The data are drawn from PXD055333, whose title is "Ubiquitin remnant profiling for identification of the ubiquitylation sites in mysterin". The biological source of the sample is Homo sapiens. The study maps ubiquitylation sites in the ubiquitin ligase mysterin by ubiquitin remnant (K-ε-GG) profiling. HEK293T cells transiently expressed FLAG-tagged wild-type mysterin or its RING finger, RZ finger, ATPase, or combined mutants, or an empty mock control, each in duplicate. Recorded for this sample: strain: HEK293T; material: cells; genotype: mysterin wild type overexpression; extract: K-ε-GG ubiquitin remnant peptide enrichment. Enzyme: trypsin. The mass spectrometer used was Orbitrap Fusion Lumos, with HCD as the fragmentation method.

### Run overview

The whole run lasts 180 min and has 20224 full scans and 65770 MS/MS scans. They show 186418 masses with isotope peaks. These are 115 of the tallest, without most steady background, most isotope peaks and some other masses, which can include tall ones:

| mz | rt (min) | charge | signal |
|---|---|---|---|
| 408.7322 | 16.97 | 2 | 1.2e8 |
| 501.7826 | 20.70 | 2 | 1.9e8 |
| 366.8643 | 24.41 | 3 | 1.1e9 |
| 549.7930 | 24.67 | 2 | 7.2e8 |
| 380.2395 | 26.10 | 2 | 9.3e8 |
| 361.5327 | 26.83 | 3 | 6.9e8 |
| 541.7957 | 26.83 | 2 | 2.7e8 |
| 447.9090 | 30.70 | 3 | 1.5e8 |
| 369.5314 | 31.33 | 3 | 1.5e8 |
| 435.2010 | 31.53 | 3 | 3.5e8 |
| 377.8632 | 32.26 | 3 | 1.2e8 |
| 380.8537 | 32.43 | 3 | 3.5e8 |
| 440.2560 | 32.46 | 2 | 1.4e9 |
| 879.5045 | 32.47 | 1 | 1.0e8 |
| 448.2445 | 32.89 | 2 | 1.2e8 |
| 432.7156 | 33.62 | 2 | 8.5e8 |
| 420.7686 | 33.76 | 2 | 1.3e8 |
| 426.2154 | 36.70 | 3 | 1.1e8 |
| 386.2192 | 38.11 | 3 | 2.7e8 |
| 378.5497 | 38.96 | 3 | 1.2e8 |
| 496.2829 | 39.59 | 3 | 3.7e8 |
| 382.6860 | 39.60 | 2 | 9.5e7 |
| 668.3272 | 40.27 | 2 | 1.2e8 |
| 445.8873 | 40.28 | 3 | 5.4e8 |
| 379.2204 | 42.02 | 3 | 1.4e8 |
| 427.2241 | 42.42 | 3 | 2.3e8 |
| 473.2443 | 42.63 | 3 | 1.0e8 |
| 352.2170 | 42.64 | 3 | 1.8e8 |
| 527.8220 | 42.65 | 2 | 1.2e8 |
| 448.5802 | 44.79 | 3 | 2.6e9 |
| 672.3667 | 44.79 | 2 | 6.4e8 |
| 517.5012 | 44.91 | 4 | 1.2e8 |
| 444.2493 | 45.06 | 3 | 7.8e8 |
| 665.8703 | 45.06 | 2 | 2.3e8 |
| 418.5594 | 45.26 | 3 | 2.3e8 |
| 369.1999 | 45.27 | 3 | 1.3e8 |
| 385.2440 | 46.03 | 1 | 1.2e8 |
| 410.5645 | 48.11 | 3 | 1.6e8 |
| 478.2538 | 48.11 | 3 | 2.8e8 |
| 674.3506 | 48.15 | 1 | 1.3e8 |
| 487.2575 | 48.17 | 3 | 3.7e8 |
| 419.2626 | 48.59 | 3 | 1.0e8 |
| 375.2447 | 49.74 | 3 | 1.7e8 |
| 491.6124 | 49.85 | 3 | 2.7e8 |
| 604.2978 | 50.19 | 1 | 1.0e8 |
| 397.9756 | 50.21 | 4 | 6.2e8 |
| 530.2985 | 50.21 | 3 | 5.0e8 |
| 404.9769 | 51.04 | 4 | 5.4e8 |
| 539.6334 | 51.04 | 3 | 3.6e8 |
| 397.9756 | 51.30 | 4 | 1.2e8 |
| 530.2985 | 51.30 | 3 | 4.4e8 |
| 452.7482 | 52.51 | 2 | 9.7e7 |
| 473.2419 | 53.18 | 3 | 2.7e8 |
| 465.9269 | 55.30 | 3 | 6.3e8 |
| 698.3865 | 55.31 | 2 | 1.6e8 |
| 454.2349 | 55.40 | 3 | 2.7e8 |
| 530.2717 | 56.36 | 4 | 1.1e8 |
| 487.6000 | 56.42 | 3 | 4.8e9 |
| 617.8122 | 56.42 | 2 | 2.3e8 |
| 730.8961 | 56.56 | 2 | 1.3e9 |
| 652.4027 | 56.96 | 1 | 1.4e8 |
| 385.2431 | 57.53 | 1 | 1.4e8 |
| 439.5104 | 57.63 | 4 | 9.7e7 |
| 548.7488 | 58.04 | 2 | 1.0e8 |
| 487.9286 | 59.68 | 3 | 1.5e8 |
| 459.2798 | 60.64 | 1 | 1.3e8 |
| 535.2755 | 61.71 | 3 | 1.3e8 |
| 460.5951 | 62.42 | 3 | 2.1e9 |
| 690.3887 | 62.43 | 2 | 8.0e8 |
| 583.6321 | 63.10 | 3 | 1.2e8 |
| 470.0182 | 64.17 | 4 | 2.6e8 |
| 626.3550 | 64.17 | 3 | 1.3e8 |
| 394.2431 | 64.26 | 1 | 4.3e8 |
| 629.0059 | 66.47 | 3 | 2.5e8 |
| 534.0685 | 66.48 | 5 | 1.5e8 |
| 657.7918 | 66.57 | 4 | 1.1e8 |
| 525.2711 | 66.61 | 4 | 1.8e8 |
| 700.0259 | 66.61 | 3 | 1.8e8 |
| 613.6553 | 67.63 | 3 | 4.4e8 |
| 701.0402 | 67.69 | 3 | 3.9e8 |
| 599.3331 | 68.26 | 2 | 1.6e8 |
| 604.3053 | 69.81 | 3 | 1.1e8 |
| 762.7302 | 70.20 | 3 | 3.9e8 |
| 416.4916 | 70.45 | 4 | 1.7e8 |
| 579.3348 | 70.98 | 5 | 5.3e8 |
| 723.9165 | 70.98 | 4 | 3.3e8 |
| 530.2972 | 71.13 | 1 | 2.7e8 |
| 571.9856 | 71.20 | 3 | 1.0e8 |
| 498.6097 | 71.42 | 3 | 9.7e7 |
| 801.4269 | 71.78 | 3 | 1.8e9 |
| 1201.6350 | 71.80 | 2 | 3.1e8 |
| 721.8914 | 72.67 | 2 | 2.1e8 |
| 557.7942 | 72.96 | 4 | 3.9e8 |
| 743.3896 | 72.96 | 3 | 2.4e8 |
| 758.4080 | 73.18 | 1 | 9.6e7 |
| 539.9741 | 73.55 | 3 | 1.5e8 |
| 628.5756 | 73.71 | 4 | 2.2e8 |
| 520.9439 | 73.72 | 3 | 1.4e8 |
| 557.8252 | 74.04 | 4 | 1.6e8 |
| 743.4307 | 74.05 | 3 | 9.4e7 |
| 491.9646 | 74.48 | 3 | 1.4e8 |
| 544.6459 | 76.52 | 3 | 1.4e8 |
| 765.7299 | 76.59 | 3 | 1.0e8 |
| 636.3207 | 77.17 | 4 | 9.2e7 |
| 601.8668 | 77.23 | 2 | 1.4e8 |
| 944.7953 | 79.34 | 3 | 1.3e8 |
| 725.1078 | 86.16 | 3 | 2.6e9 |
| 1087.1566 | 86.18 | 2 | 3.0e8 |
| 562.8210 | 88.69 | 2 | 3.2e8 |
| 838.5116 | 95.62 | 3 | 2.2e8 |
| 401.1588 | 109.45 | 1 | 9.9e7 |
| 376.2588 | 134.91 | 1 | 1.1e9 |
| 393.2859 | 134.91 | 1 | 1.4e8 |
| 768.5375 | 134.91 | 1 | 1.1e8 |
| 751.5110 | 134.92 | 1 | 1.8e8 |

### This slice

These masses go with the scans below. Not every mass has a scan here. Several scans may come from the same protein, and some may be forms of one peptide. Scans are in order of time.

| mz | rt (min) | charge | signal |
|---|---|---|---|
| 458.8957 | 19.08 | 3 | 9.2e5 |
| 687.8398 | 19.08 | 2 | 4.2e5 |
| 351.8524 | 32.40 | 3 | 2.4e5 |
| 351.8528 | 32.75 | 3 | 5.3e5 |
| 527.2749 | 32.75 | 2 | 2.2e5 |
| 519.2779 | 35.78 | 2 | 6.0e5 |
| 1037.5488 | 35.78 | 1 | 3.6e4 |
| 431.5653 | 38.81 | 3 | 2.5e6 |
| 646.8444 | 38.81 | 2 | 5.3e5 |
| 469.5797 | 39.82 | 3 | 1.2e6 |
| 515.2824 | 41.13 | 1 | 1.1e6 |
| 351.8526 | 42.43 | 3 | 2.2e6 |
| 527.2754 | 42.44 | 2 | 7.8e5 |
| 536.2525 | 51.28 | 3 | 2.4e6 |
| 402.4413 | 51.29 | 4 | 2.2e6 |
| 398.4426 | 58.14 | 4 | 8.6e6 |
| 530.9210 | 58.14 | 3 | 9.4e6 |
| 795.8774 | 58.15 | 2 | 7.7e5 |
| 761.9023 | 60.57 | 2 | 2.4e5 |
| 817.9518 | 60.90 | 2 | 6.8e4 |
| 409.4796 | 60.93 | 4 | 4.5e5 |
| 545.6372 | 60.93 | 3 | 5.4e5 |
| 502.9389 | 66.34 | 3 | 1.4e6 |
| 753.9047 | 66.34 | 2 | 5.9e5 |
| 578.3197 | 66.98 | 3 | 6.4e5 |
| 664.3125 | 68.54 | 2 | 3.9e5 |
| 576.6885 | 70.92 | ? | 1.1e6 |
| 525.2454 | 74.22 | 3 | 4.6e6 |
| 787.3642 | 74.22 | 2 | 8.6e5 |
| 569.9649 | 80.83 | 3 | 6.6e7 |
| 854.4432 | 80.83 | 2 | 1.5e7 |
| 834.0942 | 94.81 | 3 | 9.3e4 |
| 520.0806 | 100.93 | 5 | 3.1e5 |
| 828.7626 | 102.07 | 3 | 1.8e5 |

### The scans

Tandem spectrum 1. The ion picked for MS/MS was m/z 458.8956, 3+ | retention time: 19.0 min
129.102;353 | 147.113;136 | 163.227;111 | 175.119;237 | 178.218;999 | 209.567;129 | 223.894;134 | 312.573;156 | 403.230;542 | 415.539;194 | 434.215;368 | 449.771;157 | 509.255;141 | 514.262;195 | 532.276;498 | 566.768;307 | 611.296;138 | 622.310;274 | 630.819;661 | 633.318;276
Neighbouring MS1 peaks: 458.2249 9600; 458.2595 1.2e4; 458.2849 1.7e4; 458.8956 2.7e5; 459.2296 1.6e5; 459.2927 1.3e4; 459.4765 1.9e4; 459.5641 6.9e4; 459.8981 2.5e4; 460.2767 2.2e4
Peak identities: 175.12 (y1 +R), 403.23 (y3 +VE), 532.28 (y4 +E), 633.32 (y5 +T), 509.26 (y8(2+) +RNN), 566.77 (y9(2+) +D), 514.26 (y4-18), 611.30 (b4-17)
Top hit: K[GG]DRNNTEVER
Posterior probability: 0.99
Not ruled out: -

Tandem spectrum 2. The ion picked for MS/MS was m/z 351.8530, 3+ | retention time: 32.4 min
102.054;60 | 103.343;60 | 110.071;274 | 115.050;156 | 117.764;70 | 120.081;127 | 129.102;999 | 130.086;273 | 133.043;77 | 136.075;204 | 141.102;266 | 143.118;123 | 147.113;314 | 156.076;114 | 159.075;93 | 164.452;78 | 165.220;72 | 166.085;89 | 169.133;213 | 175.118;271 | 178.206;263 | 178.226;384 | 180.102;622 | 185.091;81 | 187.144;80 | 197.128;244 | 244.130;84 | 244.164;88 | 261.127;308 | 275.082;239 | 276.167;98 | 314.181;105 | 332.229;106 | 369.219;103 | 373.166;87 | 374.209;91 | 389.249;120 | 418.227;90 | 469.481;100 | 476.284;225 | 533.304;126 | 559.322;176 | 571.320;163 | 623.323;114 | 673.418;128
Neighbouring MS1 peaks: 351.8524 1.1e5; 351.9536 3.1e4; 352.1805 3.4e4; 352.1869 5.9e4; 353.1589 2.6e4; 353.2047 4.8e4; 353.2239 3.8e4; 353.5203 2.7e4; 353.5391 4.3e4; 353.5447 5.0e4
Peak identities: 147.11 (y1 +K), 389.25 (y2 +K[GG]), 533.30 (y4 +SG), 261.13 (b2 +LM[Oxidation]), 374.21 (b3 +L), 129.10 (y1-18), 130.09 (y1-17), 197.13 (b2-64)
Top hit: LM[Oxidation]LM[Oxidation]SGK[GG]K
Posterior probability: 0.99
Not ruled out: -

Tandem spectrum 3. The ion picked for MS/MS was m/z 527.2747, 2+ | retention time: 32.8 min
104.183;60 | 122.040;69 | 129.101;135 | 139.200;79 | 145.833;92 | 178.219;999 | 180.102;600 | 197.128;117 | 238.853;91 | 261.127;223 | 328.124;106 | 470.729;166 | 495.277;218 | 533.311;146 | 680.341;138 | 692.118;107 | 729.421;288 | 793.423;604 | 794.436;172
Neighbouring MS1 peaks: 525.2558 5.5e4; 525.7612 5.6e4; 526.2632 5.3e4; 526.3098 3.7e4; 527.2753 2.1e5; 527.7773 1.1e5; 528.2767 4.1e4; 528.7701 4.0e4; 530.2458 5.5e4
Peak identities: 533.31 (y4), 680.34 (y5 +M[Oxidation]), 793.42 (y6 +L), 470.73 (y7(2+) +M[Oxidation]), 261.13 (b2 +LM[Oxidation]), 129.10 (y1-18), 729.42 (y6-64), 197.13 (b2-64), 495.28 (precursor-64(2+))
Top hit: LM[Oxidation]LM[Oxidation]SGK[GG]K
Posterior probability: 0.95
Not ruled out: -

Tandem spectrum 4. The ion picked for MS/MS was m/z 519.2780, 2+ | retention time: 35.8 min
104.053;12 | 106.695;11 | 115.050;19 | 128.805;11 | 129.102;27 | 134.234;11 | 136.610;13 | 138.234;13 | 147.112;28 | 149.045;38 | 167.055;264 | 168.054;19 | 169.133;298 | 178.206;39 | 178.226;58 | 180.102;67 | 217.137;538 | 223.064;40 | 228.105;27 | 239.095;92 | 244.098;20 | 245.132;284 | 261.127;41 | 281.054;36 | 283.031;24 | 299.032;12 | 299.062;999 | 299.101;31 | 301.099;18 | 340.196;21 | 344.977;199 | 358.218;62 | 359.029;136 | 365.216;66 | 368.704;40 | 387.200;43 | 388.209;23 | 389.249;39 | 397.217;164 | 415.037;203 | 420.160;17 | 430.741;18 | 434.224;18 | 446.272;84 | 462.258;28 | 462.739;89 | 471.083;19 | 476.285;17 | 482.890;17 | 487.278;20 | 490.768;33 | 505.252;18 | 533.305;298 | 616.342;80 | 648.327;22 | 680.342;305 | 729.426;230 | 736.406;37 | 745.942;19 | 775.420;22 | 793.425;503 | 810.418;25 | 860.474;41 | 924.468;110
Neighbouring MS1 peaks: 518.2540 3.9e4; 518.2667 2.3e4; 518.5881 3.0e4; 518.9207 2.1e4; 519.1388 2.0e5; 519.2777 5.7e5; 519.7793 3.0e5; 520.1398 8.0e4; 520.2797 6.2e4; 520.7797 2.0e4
Against scan 3, this peptide measures about 15.99 Da lighter. Recurring here: that scan's y4, y5 and y6. Moved by the same mass, divided by the ion's charge: that scan's b2 to 245.13, y7(2+) to 462.74.
Peak identities: 147.11 (y1 +K), 389.25 (y2 +K[GG]), 446.27 (y3 +G), 533.31 (y4 +S), 680.34 (y5 +M[Oxidation]), 793.43 (y6 +L), 397.22 (y6(2+)), 924.47 (y7 +M), 462.74 (y7(2+)), 245.13 (b2 +LM), 358.22 (b3 +L), 505.25 (b4 +M[Oxidation]), 129.10 (y1-18), 616.34 (y5-64), 729.43 (y6-64), 775.42 (y6-18), 365.22 (y6-64(2+)), 388.21 (y6-18(2+)), 217.14 (a2), 487.28 (precursor-64(2+)), 261.13 (internal LM[Oxidation]), 387.20 (internal SGK[GG]), 104.05 (imm M)
Top hit: LMLM[Oxidation]SGK[GG]K
Posterior probability: 0.98
Not ruled out: -

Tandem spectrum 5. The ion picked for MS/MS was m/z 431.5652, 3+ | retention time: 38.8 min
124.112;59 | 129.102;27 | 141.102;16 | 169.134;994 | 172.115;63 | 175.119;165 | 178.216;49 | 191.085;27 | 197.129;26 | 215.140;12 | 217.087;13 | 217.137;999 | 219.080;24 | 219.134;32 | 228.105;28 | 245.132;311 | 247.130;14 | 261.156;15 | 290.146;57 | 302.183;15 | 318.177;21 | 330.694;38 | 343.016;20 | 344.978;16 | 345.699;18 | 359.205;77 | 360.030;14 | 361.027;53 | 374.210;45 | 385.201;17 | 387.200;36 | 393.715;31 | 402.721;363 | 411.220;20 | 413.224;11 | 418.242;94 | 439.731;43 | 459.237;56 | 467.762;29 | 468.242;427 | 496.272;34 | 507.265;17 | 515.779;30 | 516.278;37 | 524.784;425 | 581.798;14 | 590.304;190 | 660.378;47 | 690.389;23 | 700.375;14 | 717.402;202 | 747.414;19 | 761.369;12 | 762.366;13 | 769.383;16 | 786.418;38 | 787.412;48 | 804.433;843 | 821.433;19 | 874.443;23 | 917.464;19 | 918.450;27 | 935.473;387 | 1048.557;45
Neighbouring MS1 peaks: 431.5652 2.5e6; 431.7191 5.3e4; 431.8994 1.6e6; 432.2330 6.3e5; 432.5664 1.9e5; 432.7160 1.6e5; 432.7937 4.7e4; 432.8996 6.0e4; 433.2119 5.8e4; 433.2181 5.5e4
Compared with scan 4, the neutral mass is about 255.13 Da heavier. Shared peaks include scan 4's b2. Shifted by that mass, divided by the ion's charge: that scan's y5 to 935.47 (y7 here), y6 to 1048.56 (y8 here), y6(2+) to 524.78 (y8(2+) here), y7(2+) to 590.30 (y9(2+) here).
Peak identities: 175.12 (y1 +R), 290.15 (y2 +D), 418.24 (y3 +K), 660.38 (y4 +K[GG]), 330.69 (y4(2+)), 717.40 (y5 +G), 359.21 (y5(2+)), 804.43 (y6 +S), 402.72 (y6(2+)), 935.47 (y7 +M), 468.24 (y7(2+)), 1048.56 (y8 +L), 524.78 (y8(2+)), 590.30 (y9(2+) +M), 245.13 (b2 +LM), 700.38 (y5-17), 786.42 (y6-18), 787.41 (y6-17), 393.72 (y6-18(2+)), 917.46 (y7-18), 918.45 (y7-17), 459.24 (y7-18(2+)), 515.78 (y8-18(2+)), 217.14 (a2), 191.09 (internal MS-28), 219.08 (internal MS), 387.20 (internal SGK[GG]), 516.28 (y8-18(2+)+i)
Top hit: LMLMSGK[GG]KDR
Posterior probability: 0.98
Not ruled out: -

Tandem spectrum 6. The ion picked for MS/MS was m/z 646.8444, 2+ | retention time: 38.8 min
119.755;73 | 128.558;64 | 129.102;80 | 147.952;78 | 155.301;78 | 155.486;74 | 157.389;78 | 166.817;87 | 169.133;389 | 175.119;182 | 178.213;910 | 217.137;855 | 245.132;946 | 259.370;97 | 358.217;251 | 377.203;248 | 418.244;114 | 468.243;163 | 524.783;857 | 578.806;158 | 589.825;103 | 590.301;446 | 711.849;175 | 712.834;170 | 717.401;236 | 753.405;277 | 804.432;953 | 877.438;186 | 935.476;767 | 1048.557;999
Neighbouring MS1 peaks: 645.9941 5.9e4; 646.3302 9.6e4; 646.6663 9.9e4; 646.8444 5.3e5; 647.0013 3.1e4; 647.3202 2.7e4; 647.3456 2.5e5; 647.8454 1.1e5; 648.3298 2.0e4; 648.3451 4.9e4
Same neutral mass as scan 5, at another charge and at about the same time. The peaks in common include scan 5's y3, y5, y6, y7, y7(2+), y8, y8(2+) and y9(2+).
Peak identities: 175.12 (y1 +R), 418.24 (y3 +KD), 717.40 (y5 +GK[GG]), 804.43 (y6 +S), 935.48 (y7 +M), 468.24 (y7(2+)), 1048.56 (y8 +L), 524.78 (y8(2+)), 590.30 (y9(2+) +M), 245.13 (b2 +LM), 358.22 (b3 +L), 217.14 (a2)
Top hit: LMLMSGK[GG]KDR
Posterior probability: 0.85
Not ruled out: LMLMSGKK[GG]DR (0.15)

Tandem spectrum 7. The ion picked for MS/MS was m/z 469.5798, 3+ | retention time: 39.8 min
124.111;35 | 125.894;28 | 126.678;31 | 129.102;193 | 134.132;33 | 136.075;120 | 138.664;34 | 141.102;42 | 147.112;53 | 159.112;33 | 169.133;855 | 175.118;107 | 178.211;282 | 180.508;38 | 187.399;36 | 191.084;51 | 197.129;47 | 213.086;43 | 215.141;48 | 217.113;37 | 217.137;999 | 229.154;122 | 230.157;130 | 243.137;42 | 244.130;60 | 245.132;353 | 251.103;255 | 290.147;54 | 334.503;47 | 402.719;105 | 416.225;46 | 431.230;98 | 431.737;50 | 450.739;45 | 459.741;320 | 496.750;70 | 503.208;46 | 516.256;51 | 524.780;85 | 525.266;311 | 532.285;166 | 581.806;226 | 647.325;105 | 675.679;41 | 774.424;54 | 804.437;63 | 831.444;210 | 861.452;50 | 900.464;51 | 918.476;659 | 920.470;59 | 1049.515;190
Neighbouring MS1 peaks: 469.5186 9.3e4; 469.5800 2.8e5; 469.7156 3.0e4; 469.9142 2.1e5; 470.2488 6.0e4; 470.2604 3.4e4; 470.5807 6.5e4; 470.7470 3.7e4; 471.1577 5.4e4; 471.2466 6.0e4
Relative to scan 6, the neutral mass is about 114.04 Da heavier. Recurring here: that scan's b2 and y1. Moved by the same mass, divided by the ion's charge: scan 6's y3 to 532.29, y5 to 831.44, y6 to 918.48, y7 to 1049.52, y7(2+) to 525.27.
Peak identities: 175.12 (y1 +R), 290.15 (y2 +D), 532.29 (y3 +K[GG]), 774.42 (y4 +K[GG]), 831.44 (y5 +G), 416.23 (y5(2+)), 918.48 (y6 +S), 459.74 (y6(2+)), 1049.52 (y7 +M), 525.27 (y7(2+)), 581.81 (y8(2+) +L), 647.33 (y9(2+) +M), 245.13 (b2 +LM), 900.46 (y6-18), 450.74 (y6-18(2+)), 516.26 (y7-18(2+)), 217.14 (a2)
Top hit: LMLMSGK[GG]K[GG]DR
Posterior probability: 0.65
Not ruled out: something else (0.35)

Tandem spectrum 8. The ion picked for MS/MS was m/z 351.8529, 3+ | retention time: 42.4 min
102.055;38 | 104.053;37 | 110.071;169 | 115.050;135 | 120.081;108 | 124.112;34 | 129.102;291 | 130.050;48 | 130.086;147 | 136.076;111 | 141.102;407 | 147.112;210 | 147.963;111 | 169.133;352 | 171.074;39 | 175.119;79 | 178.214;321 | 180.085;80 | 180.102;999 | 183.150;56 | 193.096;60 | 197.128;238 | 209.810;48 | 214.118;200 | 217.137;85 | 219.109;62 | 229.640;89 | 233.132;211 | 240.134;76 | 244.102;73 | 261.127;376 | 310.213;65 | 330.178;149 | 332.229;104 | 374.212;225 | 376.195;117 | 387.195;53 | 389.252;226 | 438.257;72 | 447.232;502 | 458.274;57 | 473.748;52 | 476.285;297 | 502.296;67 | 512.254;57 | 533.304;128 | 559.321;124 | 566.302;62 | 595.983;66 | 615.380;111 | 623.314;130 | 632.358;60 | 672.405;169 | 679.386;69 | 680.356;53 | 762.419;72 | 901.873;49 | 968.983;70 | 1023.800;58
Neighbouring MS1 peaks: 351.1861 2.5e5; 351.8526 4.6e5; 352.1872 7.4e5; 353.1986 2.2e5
Same precursor as scan 2, but 10 min later. Shared peaks include scan 2's b2, b3, y1, y2 and y4.
Peak identities: 147.11 (y1 +K), 389.25 (y2 +K[GG]), 533.30 (y4 +SG), 261.13 (b2 +LM[Oxidation]), 374.21 (b3 +L), 129.10 (y1-18), 130.09 (y1-17), 197.13 (b2-64), 310.21 (b3-64), 233.13 (a2), 104.05 (imm M)
Top hit: LM[Oxidation]LM[Oxidation]SGK[GG]K
Posterior probability: 0.95
Not ruled out: -

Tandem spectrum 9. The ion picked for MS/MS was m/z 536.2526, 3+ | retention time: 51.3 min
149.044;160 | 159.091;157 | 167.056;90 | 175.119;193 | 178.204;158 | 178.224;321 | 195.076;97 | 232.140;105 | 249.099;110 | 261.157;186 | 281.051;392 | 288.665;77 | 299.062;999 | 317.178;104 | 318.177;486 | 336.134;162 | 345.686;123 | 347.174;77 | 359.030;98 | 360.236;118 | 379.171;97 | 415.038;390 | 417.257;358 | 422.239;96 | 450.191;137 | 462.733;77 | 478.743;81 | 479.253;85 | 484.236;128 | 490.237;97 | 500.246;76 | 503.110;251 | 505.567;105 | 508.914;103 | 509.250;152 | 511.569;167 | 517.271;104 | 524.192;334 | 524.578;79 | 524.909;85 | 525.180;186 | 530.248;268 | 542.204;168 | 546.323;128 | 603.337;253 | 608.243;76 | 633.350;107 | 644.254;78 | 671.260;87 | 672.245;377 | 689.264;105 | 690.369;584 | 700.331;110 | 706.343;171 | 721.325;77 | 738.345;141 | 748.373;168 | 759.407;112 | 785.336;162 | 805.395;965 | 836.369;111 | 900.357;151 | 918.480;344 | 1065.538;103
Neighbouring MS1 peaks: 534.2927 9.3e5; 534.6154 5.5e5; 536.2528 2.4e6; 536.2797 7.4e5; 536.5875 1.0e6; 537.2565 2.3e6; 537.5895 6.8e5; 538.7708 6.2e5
Peak identities: 175.12 (y1 +R), 417.26 (y2 +K[GG]), 603.34 (y3 +W), 690.37 (y4 +S), 345.69 (y4(2+)), 805.40 (y5 +D), 918.48 (y6 +L), 1065.54 (y7 +F), 542.20 (b4), 689.26 (b5 +F), 524.19 (b4-18), 525.18 (b4-17), 671.26 (b5-18), 672.25 (b5-17), 336.13 (b5-18(2+)), 785.34 (b6-17), 900.36 (b7-17), 450.19 (b7-18(2+)), 530.25 (precursor-18(3+)), 159.09 (imm W)
Top hit: QM[Oxidation]EHFLDSWK[GG]R
Posterior probability: 0.99
Not ruled out: -

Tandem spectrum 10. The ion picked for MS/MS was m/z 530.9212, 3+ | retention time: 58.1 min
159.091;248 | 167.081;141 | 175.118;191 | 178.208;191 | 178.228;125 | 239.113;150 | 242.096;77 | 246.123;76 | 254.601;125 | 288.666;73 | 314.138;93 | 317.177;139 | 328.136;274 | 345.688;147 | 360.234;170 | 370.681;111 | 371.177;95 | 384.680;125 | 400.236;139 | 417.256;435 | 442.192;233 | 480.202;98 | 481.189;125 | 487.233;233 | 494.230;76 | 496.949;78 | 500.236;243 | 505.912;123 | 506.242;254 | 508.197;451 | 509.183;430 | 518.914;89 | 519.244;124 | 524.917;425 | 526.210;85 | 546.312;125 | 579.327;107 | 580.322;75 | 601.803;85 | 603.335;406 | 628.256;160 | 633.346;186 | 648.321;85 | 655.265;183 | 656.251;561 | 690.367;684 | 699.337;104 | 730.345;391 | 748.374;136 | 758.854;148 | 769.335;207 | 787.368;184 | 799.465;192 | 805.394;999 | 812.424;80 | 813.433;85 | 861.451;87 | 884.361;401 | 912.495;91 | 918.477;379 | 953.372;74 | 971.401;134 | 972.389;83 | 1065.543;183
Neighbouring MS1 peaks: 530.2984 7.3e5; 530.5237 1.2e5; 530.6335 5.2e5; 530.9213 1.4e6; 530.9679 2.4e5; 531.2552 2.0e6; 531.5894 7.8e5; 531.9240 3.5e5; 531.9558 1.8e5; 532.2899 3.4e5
Compared with scan 9, this peptide measures about 15.99 Da lighter. The peaks in common include that scan's y1, y2, y3, y4, y4(2+), y5, y6 and y7. Moved by the same mass: that scan's b4 to 526.21.
Peak identities: 175.12 (y1 +R), 417.26 (y2 +K[GG]), 603.34 (y3 +W), 690.37 (y4 +S), 345.69 (y4(2+)), 805.39 (y5 +D), 918.48 (y6 +L), 1065.54 (y7 +F), 601.80 (y8(2+) +H), 526.21 (b4), 242.10 (b2-18), 508.20 (b4-18), 509.18 (b4-17), 254.60 (b4-18(2+)), 655.27 (b5-18), 656.25 (b5-17), 328.14 (b5-18(2+)), 769.34 (b6-17), 384.68 (b6-18(2+)), 884.36 (b7-17), 442.19 (b7-18(2+)), 524.92 (precursor-18(3+)), 159.09 (imm W)
Top hit: QMEHFLDSWK[GG]R
Posterior probability: 0.99
Not ruled out: -

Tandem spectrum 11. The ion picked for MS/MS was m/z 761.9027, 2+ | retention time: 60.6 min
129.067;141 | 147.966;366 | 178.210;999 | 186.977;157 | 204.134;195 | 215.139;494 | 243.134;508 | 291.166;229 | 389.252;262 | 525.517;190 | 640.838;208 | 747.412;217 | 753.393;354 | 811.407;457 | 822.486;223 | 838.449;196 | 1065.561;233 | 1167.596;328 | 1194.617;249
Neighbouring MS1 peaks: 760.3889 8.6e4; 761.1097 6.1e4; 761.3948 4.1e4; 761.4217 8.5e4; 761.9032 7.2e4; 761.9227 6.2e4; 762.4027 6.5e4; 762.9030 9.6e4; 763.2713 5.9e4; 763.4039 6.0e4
Peak identities: 204.13 (y2 +GK), 291.17 (y3 +S), 811.41 (y7), 1167.60 (y9 +NK[GG]), 640.84 (y10(2+) +L), 243.13 (b2 +EL), 747.41 (y7-64), 215.14 (a2), 753.39 (precursor-17(2+))
Top hit: ELLNK[GG]LM[Oxidation]LM[Oxidation]SGK
Posterior probability: 0.90
Not ruled out: -

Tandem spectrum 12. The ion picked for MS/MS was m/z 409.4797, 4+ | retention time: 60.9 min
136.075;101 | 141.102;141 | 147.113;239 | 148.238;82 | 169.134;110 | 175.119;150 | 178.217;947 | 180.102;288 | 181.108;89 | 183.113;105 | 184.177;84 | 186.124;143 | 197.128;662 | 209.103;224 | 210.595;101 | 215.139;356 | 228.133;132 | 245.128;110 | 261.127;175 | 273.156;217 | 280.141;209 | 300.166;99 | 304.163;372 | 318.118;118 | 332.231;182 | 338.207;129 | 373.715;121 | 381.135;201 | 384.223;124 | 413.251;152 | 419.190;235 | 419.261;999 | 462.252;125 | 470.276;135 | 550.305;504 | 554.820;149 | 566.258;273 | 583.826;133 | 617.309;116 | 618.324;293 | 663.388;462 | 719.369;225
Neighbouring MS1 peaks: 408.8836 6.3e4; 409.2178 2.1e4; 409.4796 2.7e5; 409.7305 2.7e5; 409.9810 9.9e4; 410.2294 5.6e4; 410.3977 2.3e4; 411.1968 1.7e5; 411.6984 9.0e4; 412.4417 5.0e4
Peak identities: 147.11 (y1 +K), 332.23 (y3 +GK), 419.26 (y4 +S), 550.31 (y5 +M), 663.39 (y6 +L), 462.25 (y8(2+) +LM[Oxidation]), 413.25 (b6(2+)), 338.21 (b3-18), 215.14 (a2), 273.16 (internal SGK), 470.28 (internal LNK[GG]), 617.31 (internal NK[GG]LM[Oxidation])
Top hit: ELLNK[GG]LM[Oxidation]LMSGKK
Posterior probability: 0.99
Not ruled out: -

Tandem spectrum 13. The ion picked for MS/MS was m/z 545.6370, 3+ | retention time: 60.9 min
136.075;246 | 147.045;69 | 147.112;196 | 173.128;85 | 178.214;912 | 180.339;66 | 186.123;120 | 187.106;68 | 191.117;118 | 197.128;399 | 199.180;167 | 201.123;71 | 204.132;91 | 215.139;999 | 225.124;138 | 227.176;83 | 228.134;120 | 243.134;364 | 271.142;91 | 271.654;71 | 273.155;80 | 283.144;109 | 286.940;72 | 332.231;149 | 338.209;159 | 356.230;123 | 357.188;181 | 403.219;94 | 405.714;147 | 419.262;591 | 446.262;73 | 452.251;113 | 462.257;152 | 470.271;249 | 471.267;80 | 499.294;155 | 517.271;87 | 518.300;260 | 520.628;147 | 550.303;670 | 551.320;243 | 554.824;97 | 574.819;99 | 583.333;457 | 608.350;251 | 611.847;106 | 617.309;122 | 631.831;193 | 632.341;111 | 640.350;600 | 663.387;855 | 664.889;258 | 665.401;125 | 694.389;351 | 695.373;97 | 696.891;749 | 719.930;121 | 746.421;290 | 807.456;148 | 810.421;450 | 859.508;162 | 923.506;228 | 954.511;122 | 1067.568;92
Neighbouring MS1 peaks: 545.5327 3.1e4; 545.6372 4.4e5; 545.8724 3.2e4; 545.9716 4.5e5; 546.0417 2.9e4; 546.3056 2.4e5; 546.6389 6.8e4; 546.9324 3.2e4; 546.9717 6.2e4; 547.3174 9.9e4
The same neutral mass as scan 12, at another charge and at about the same time. Recurring here: that scan's y1, y3, y4, y5, y6 and y8(2+).
Peak identities: 147.11 (y1 +K), 332.23 (y3 +GK), 419.26 (y4 +S), 550.30 (y5 +M), 663.39 (y6 +L), 810.42 (y7 +M[Oxidation]), 405.71 (y7(2+)), 923.51 (y8 +L), 462.26 (y8(2+)), 640.35 (y10(2+) +NK[GG]), 696.89 (y11(2+) +L), 243.13 (b2 +EL), 746.42 (y7-64), 859.51 (y8-64), 574.82 (y9-17(2+)), 608.35 (y10-64(2+)), 631.83 (y10-17(2+)), 664.89 (y11-64(2+)), 225.12 (b2-18), 338.21 (b3-18), 452.25 (b4-18), 694.39 (b5-18), 695.37 (b5-17), 954.51 (b7-18), 215.14 (a2), 186.12 (internal GK), 199.18 (internal LL-28), 227.18 (internal LL), 228.13 (internal LN), 273.16 (internal SGK), 356.23 (internal K[GG]L), 357.19 (internal NK[GG]), 470.27 (internal LNK[GG]), 617.31 (internal NK[GG]LM[Oxidation])
Top hit: ELLNK[GG]LM[Oxidation]LMSGKK
Posterior probability: 0.98
Not ruled out: -

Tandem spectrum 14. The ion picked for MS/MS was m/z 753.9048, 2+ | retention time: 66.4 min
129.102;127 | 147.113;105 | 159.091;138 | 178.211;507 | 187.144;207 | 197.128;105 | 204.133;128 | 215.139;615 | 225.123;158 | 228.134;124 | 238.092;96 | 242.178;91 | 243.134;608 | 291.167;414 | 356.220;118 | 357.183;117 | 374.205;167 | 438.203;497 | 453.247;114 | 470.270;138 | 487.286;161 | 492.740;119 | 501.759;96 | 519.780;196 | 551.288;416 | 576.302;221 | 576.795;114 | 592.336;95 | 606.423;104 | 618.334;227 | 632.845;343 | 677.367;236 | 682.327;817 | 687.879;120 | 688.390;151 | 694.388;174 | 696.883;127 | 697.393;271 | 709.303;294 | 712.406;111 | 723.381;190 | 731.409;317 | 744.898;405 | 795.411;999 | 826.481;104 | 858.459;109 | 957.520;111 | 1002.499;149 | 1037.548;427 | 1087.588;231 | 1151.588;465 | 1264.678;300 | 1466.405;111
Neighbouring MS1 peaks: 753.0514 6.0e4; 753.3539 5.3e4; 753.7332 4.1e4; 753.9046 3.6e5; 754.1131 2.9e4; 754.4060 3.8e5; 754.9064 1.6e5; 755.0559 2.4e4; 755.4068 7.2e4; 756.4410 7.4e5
Relative to scan 11, this peptide measures about 16.00 Da lighter. The peaks in common include that scan's b2, y2 and y3. Shifted by that mass, divided by the ion's charge: that scan's y7 to 795.41, y9 to 1151.59, y10(2+) to 632.85.
Peak identities: 147.11 (y1 +K), 204.13 (y2 +G), 291.17 (y3 +S), 438.20 (y4 +M[Oxidation]), 551.29 (y5 +L), 682.33 (y6 +M), 795.41 (y7 +L), 1037.55 (y8 +K[GG]), 1151.59 (y9 +N), 576.30 (y9(2+)), 1264.68 (y10 +L), 632.85 (y10(2+)), 243.13 (b2 +EL), 356.22 (b3 +L), 712.41 (b5 +NK[GG]), 129.10 (y1-18), 374.21 (y4-64), 487.29 (y5-64), 618.33 (y6-64), 731.41 (y7-64), 1087.59 (y9-64), 225.12 (b2-18), 694.39 (b5-18), 215.14 (a2), 744.90 (precursor-18(2+)), 228.13 (internal LN), 470.27 (internal LNK[GG])
Top hit: ELLNK[GG]LMLM[Oxidation]SGK
Posterior probability: 0.99
Not ruled out: -

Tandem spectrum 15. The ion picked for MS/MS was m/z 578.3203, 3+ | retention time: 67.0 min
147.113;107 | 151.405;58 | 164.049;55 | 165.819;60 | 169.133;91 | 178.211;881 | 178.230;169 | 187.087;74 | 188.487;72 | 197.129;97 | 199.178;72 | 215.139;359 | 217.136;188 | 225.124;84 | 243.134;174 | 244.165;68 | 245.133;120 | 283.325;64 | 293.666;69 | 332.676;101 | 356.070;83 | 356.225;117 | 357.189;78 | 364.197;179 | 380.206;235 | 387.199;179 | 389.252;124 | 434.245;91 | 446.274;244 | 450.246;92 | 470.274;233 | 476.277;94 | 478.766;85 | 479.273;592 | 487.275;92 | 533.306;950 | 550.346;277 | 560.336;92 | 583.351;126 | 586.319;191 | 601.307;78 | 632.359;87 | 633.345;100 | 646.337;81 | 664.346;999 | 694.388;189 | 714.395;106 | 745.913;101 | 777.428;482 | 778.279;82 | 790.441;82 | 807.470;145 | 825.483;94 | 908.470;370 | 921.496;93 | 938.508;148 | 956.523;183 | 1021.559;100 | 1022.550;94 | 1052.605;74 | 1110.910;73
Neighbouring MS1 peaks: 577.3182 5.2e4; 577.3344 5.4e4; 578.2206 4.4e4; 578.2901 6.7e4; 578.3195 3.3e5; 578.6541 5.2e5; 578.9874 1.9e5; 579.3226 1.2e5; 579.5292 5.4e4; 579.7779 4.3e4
Compared with scan 13, the neutral mass is about 98.05 Da heavier. Recurring here: that scan's b2 and y1. Moved by the same mass, divided by the ion's charge: scan 13's y7 to 908.47, y8 to 1021.56, y11(2+) to 745.91.
Peak identities: 147.11 (y1 +K), 389.25 (y2 +K[GG]), 446.27 (y3 +G), 533.31 (y4 +S), 664.35 (y5 +M), 332.68 (y5(2+)), 777.43 (y6 +L), 908.47 (y7 +M), 1021.56 (y8 +L), 745.91 (y11(2+) +LNK[GG]), 243.13 (b2 +EL), 825.48 (b6), 956.52 (b7 +M), 478.77 (b7(2+)), 646.34 (y5-18), 225.12 (b2-18), 694.39 (b5-18), 807.47 (b6-18), 938.51 (b7-18), 215.14 (a2), 217.14 (internal LM-28), 245.13 (internal LM), 357.19 (internal NK[GG]), 387.20 (internal SGK[GG]), 470.27 (internal LNK[GG])
Top hit: ELLNK[GG]LMLMSGK[GG]K
Posterior probability: 0.75
Not ruled out: something else (0.25)

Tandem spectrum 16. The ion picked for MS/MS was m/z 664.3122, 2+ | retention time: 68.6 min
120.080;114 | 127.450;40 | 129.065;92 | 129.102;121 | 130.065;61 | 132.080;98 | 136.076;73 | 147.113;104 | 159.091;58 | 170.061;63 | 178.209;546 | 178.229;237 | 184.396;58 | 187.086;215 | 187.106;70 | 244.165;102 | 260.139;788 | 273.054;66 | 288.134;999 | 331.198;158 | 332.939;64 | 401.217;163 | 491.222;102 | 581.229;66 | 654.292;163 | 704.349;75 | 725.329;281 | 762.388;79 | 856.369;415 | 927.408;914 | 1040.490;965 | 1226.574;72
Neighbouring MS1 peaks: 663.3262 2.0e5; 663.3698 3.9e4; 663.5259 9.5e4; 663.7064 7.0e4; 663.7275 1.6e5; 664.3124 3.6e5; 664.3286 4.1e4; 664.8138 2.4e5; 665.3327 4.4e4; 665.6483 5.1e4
Peak identities: 147.11 (y1 +K), 244.17 (y2 +P), 331.20 (y3 +S), 654.29 (y5 +YC[Carbamidomethyl]), 725.33 (y6 +A), 856.37 (y7 +M), 927.41 (y8 +A), 1040.49 (y9 +I), 1226.57 (y10 +W), 288.13 (b2 +TW), 401.22 (b3 +I), 129.10 (y1-18), 260.14 (a2), 136.08 (imm Y), 159.09 (imm W)
Top hit: TWIAMAYC[Carbamidomethyl]SPK
Posterior probability: 0.99
Not ruled out: -

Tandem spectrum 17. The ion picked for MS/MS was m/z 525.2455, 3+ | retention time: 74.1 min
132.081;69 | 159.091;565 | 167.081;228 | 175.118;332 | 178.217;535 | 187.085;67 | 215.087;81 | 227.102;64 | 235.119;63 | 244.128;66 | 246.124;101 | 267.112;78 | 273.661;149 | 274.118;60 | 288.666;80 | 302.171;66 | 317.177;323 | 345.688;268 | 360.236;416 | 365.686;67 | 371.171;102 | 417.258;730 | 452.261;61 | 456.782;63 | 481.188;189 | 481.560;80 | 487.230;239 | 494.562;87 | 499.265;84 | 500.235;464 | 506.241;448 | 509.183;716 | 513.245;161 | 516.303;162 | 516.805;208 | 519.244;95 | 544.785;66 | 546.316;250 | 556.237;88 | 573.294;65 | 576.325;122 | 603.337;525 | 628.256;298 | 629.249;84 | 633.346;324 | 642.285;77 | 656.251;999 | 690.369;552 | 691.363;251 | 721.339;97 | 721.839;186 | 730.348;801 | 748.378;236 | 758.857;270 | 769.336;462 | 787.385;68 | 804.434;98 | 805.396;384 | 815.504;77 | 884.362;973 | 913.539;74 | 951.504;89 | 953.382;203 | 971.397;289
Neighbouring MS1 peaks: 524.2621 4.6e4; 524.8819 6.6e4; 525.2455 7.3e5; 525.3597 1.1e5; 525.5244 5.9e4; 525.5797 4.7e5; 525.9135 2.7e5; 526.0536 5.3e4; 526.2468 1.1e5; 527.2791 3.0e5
Against scan 10, this peptide measures about 17.03 Da lighter. The peaks in common include that scan's y1, y2, y3, y4, y4(2+) and y5. Shifted by that mass: that scan's b4 to 509.18.
Peak identities: 175.12 (y1 +R), 417.26 (y2 +K[GG]), 603.34 (y3 +W), 302.17 (y3(2+)), 690.37 (y4 +S), 345.69 (y4(2+)), 805.40 (y5 +D), 509.18 (b4), 656.25 (b5 +F), 769.34 (b6 +L), 884.36 (b7 +D), 971.40 (b8 +S), 787.39 (y5-18), 953.38 (b8-18), 215.09 (a2), 481.19 (a4), 628.26 (a5), 519.24 (precursor-18(3+)), 246.12 (internal SW-28), 267.11 (internal EH), 274.12 (internal SW), 513.25 (internal HFLD), 159.09 (imm W)
Top hit: [Gln->pyro-Glu]-QMEHFLDSWK[GG]R
Posterior probability: 0.99
Not ruled out: -

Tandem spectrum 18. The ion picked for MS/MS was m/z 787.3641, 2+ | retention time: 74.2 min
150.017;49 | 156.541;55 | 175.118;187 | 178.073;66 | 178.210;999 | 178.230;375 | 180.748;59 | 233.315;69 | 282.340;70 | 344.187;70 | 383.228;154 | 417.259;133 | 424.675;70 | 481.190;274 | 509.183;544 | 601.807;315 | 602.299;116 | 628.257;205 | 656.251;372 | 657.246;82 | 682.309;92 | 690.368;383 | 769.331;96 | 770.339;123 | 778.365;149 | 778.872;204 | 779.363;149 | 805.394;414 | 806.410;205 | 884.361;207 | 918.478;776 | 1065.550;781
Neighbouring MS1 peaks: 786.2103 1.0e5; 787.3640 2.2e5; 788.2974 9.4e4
The same neutral mass as scan 17, at another charge and at about the same time. Shared peaks include scan 17's b4, b5, b6, b7, y1, y2, y4 and y5.
Peak identities: 175.12 (y1 +R), 417.26 (y2 +K[GG]), 690.37 (y4 +SW), 805.39 (y5 +D), 918.48 (y6 +L), 1065.55 (y7 +F), 601.81 (y8(2+) +H), 509.18 (b4), 656.25 (b5 +F), 769.33 (b6 +L), 884.36 (b7 +D), 481.19 (a4), 628.26 (a5), 778.37 (precursor-18(2+)), 778.87 (precursor-18(2+)+i)
Top hit: [Gln->pyro-Glu]-QMEHFLDSWK[GG]R
Posterior probability: 0.99
Not ruled out: -

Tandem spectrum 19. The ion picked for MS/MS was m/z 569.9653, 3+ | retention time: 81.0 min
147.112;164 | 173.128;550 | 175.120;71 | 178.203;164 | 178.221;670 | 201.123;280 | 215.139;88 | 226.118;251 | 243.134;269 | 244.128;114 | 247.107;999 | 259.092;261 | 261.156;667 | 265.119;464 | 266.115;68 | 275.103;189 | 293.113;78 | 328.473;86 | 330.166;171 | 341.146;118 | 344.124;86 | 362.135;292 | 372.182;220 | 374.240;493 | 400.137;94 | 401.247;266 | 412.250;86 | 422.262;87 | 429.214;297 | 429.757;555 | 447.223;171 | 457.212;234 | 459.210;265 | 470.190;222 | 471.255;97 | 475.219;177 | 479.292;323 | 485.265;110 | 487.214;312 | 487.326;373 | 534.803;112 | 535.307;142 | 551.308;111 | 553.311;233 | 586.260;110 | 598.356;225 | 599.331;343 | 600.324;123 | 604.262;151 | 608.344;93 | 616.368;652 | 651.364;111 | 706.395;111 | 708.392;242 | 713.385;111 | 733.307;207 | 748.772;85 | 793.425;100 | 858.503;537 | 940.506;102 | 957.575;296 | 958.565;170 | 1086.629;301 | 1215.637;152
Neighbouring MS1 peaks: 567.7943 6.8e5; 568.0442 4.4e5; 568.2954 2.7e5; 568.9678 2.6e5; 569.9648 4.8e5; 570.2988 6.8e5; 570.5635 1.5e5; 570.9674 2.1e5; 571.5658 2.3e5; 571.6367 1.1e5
Peak identities: 147.11 (y1 +K), 261.16 (y2 +N), 374.24 (y3 +L), 487.33 (y4 +L), 616.37 (y5 +E), 858.50 (y6 +K[GG]), 429.76 (y6(2+)), 957.58 (y7 +V), 479.29 (y7(2+)), 1086.63 (y8 +E), 708.39 (y11(2+) +SLE), 293.11 (b2 +EY), 244.13 (y2-17), 598.36 (y5-18), 534.80 (y8-18(2+)), 275.10 (b2-18), 362.14 (b3-18), 475.22 (b4-18), 604.26 (b5-18), 733.31 (b6-18), 265.12 (a2), 173.13 (internal SL-28), 201.12 (internal SL), 215.14 (internal LE-28), 243.13 (internal LE), 259.09 (internal EE), 330.17 (internal SLE), 459.21 (internal SLEE), 471.26 (internal EVK[GG]), 535.31 (y8-18(2+)+i)
Top hit: EYSLEEVK[GG]ELLNK
Posterior probability: 0.99
Not ruled out: -

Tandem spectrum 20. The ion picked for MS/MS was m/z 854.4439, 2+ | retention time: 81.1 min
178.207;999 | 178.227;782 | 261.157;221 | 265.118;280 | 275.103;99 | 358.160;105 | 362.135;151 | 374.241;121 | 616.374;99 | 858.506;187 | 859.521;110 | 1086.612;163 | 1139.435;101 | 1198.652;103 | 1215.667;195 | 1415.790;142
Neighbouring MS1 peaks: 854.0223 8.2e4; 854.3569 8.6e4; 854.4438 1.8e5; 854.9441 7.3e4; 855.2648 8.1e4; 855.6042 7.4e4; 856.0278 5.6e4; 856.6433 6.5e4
The same neutral mass as scan 19, in a different charge state and at about the same time. The peaks in common include that scan's y2, y3, y5, y6 and y8.
Peak identities: 261.16 (y2 +NK), 374.24 (y3 +L), 616.37 (y5 +EL), 858.51 (y6 +K[GG]), 1086.61 (y8 +EV), 1215.67 (y9 +E), 1415.79 (y11 +SL), 1198.65 (y9-17), 275.10 (b2-18), 362.14 (b3-18), 265.12 (a2), 358.16 (internal EEV)
Top hit: EYSLEEVK[GG]ELLNK
Posterior probability: 0.99
Not ruled out: -

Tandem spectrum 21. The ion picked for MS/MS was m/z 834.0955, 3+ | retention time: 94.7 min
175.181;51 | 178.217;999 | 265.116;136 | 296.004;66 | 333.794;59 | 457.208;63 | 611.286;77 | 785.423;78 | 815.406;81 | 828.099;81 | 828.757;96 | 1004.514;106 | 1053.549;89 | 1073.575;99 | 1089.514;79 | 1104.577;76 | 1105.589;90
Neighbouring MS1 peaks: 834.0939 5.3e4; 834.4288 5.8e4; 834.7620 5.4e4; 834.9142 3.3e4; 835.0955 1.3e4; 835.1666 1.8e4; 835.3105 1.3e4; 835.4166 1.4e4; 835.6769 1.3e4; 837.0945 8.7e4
Peak identities: 1053.55 (y9), 1004.51 (y16(2+)), 1104.58 (y18(2+) +SL), 611.29 (b9(2+)), 265.12 (a2), 828.10 (precursor-18(3+))
Top hit: EYSLEEVK[GG]ELLNKLM[Oxidation]LM[Oxidation]SGK
Posterior probability: 0.35
Not ruled out: EYSLEEVKELLNK[GG]LM[Oxidation]LM[Oxidation]SGK (0.25); something else (0.40)

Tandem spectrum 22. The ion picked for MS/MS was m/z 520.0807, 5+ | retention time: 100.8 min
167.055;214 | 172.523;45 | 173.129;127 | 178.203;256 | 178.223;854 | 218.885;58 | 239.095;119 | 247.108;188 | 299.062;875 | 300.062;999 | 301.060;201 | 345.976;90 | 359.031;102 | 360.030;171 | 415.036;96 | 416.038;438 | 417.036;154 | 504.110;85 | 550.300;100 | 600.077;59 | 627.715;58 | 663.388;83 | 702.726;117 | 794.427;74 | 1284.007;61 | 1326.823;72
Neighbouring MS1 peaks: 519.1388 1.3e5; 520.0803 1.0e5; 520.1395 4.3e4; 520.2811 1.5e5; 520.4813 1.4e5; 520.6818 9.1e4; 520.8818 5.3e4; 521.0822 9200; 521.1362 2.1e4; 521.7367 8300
Peak identities: 550.30 (y5), 663.39 (y6 +L), 794.43 (y7 +M)
Top hit: EYSLEEVK[GG]ELLNKLMLMSGKK
Posterior probability: 0.35
Not ruled out: EYSLEEVKELLNK[GG]LMLMSGKK (0.25); something else (0.40)

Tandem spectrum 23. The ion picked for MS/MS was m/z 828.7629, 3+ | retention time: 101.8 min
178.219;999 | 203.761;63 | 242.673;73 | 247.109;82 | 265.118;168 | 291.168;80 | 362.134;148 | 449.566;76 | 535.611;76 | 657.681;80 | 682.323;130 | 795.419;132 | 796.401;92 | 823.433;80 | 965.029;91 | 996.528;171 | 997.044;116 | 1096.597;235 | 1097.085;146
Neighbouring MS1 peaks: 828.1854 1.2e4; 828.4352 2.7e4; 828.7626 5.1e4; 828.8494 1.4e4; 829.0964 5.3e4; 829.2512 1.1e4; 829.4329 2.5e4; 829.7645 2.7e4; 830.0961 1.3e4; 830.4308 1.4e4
Relative to scan 14, the neutral mass is about 977.47 Da heavier. Shared peaks include that scan's y3, y6 and y7.
Peak identities: 291.17 (y3 +SGK), 682.32 (y6 +M[Oxidation]LM), 795.42 (y7 +L), 996.53 (y16(2+)), 1096.60 (y18(2+) +SL), 362.13 (b3-18), 265.12 (a2)
Top hit: EYSLEEVKELLNK[GG]LM[Oxidation]LMSGK
Posterior probability: 0.50
Not ruled out: EYSLEEVK[GG]ELLNKLMLM[Oxidation]SGK (0.30); EYSLEEVK[GG]ELLNKLM[Oxidation]LMSGK (0.10)

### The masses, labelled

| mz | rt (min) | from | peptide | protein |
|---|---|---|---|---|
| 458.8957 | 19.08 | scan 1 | K[GG]DRNNTEVER | RNF213 |
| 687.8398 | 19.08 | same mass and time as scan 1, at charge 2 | K[GG]DRNNTEVER | RNF213 |
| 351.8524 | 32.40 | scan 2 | LM[Oxidation]LM[Oxidation]SGK[GG]K | RNF213 |
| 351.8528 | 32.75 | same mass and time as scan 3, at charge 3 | LM[Oxidation]LM[Oxidation]SGK[GG]K | RNF213 |
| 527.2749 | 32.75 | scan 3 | LM[Oxidation]LM[Oxidation]SGK[GG]K | RNF213 |
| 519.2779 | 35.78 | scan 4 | LMLM[Oxidation]SGK[GG]K | RNF213 |
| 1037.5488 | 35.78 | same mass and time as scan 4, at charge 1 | LMLM[Oxidation]SGK[GG]K | RNF213 |
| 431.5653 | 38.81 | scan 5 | LMLMSGK[GG]KDR | RNF213 |
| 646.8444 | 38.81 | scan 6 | LMLMSGK[GG]KDR (site uncertain) | RNF213 |
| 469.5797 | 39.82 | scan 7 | LMLMSGK[GG]K[GG]DR (uncertain) | RNF213, if the peptide is right |
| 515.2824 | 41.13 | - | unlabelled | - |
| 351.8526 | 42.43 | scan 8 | LM[Oxidation]LM[Oxidation]SGK[GG]K | RNF213 |
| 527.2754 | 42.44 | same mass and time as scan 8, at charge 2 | LM[Oxidation]LM[Oxidation]SGK[GG]K | RNF213 |
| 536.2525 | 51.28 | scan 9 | QM[Oxidation]EHFLDSWK[GG]R | RNF213 |
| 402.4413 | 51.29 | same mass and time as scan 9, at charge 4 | QM[Oxidation]EHFLDSWK[GG]R | RNF213 |
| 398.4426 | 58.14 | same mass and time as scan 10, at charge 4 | QMEHFLDSWK[GG]R | RNF213 |
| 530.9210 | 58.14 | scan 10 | QMEHFLDSWK[GG]R | RNF213 |
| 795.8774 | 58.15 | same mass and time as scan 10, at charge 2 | QMEHFLDSWK[GG]R | RNF213 |
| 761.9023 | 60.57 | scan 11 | ELLNK[GG]LM[Oxidation]LM[Oxidation]SGK | RNF213 |
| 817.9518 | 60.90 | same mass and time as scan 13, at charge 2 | ELLNK[GG]LM[Oxidation]LMSGKK | RNF213 |
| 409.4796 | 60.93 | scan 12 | ELLNK[GG]LM[Oxidation]LMSGKK | RNF213 |
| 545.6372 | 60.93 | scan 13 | ELLNK[GG]LM[Oxidation]LMSGKK | RNF213 |
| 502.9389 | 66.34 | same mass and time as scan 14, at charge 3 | ELLNK[GG]LMLM[Oxidation]SGK | RNF213 |
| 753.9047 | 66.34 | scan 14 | ELLNK[GG]LMLM[Oxidation]SGK | RNF213 |
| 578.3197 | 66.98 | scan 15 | ELLNK[GG]LMLMSGK[GG]K (uncertain) | RNF213, if the peptide is right |
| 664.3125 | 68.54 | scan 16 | TWIAMAYC[Carbamidomethyl]SPK | RNF213 |
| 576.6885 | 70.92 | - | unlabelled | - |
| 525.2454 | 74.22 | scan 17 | [Gln->pyro-Glu]-QMEHFLDSWK[GG]R | RNF213 |
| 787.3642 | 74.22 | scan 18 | [Gln->pyro-Glu]-QMEHFLDSWK[GG]R | RNF213 |
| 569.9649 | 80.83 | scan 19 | EYSLEEVK[GG]ELLNK | RNF213 |
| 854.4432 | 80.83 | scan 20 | EYSLEEVK[GG]ELLNK | RNF213 |
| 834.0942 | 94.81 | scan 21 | EYSLEEVK[GG]ELLNKLM[Oxidation]LM[Oxidation]SGK (only a guess) | RNF213, if the peptide is right |
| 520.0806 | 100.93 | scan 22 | EYSLEEVK[GG]ELLNKLMLMSGKK (only a guess) | RNF213, if the peptide is right |
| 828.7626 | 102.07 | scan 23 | EYSLEEVKELLNK[GG]LM[Oxidation]LMSGK (site uncertain) | RNF213 |

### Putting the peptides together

- Scans 1, 2, 3, 4, 5, 6, 8, 9, 10, 11, 12, 13, 14, 16, 17, 18, 19, 20 and 23: 9 peptides of E3 ubiquitin-protein ligase RNF213 (RNF213, Q63HN8). These scans cover residues 1579-1608, 1636-1646 and 1679-1689 of its 5207 residues. Scans 7, 15, 21 and 22 may belong here too.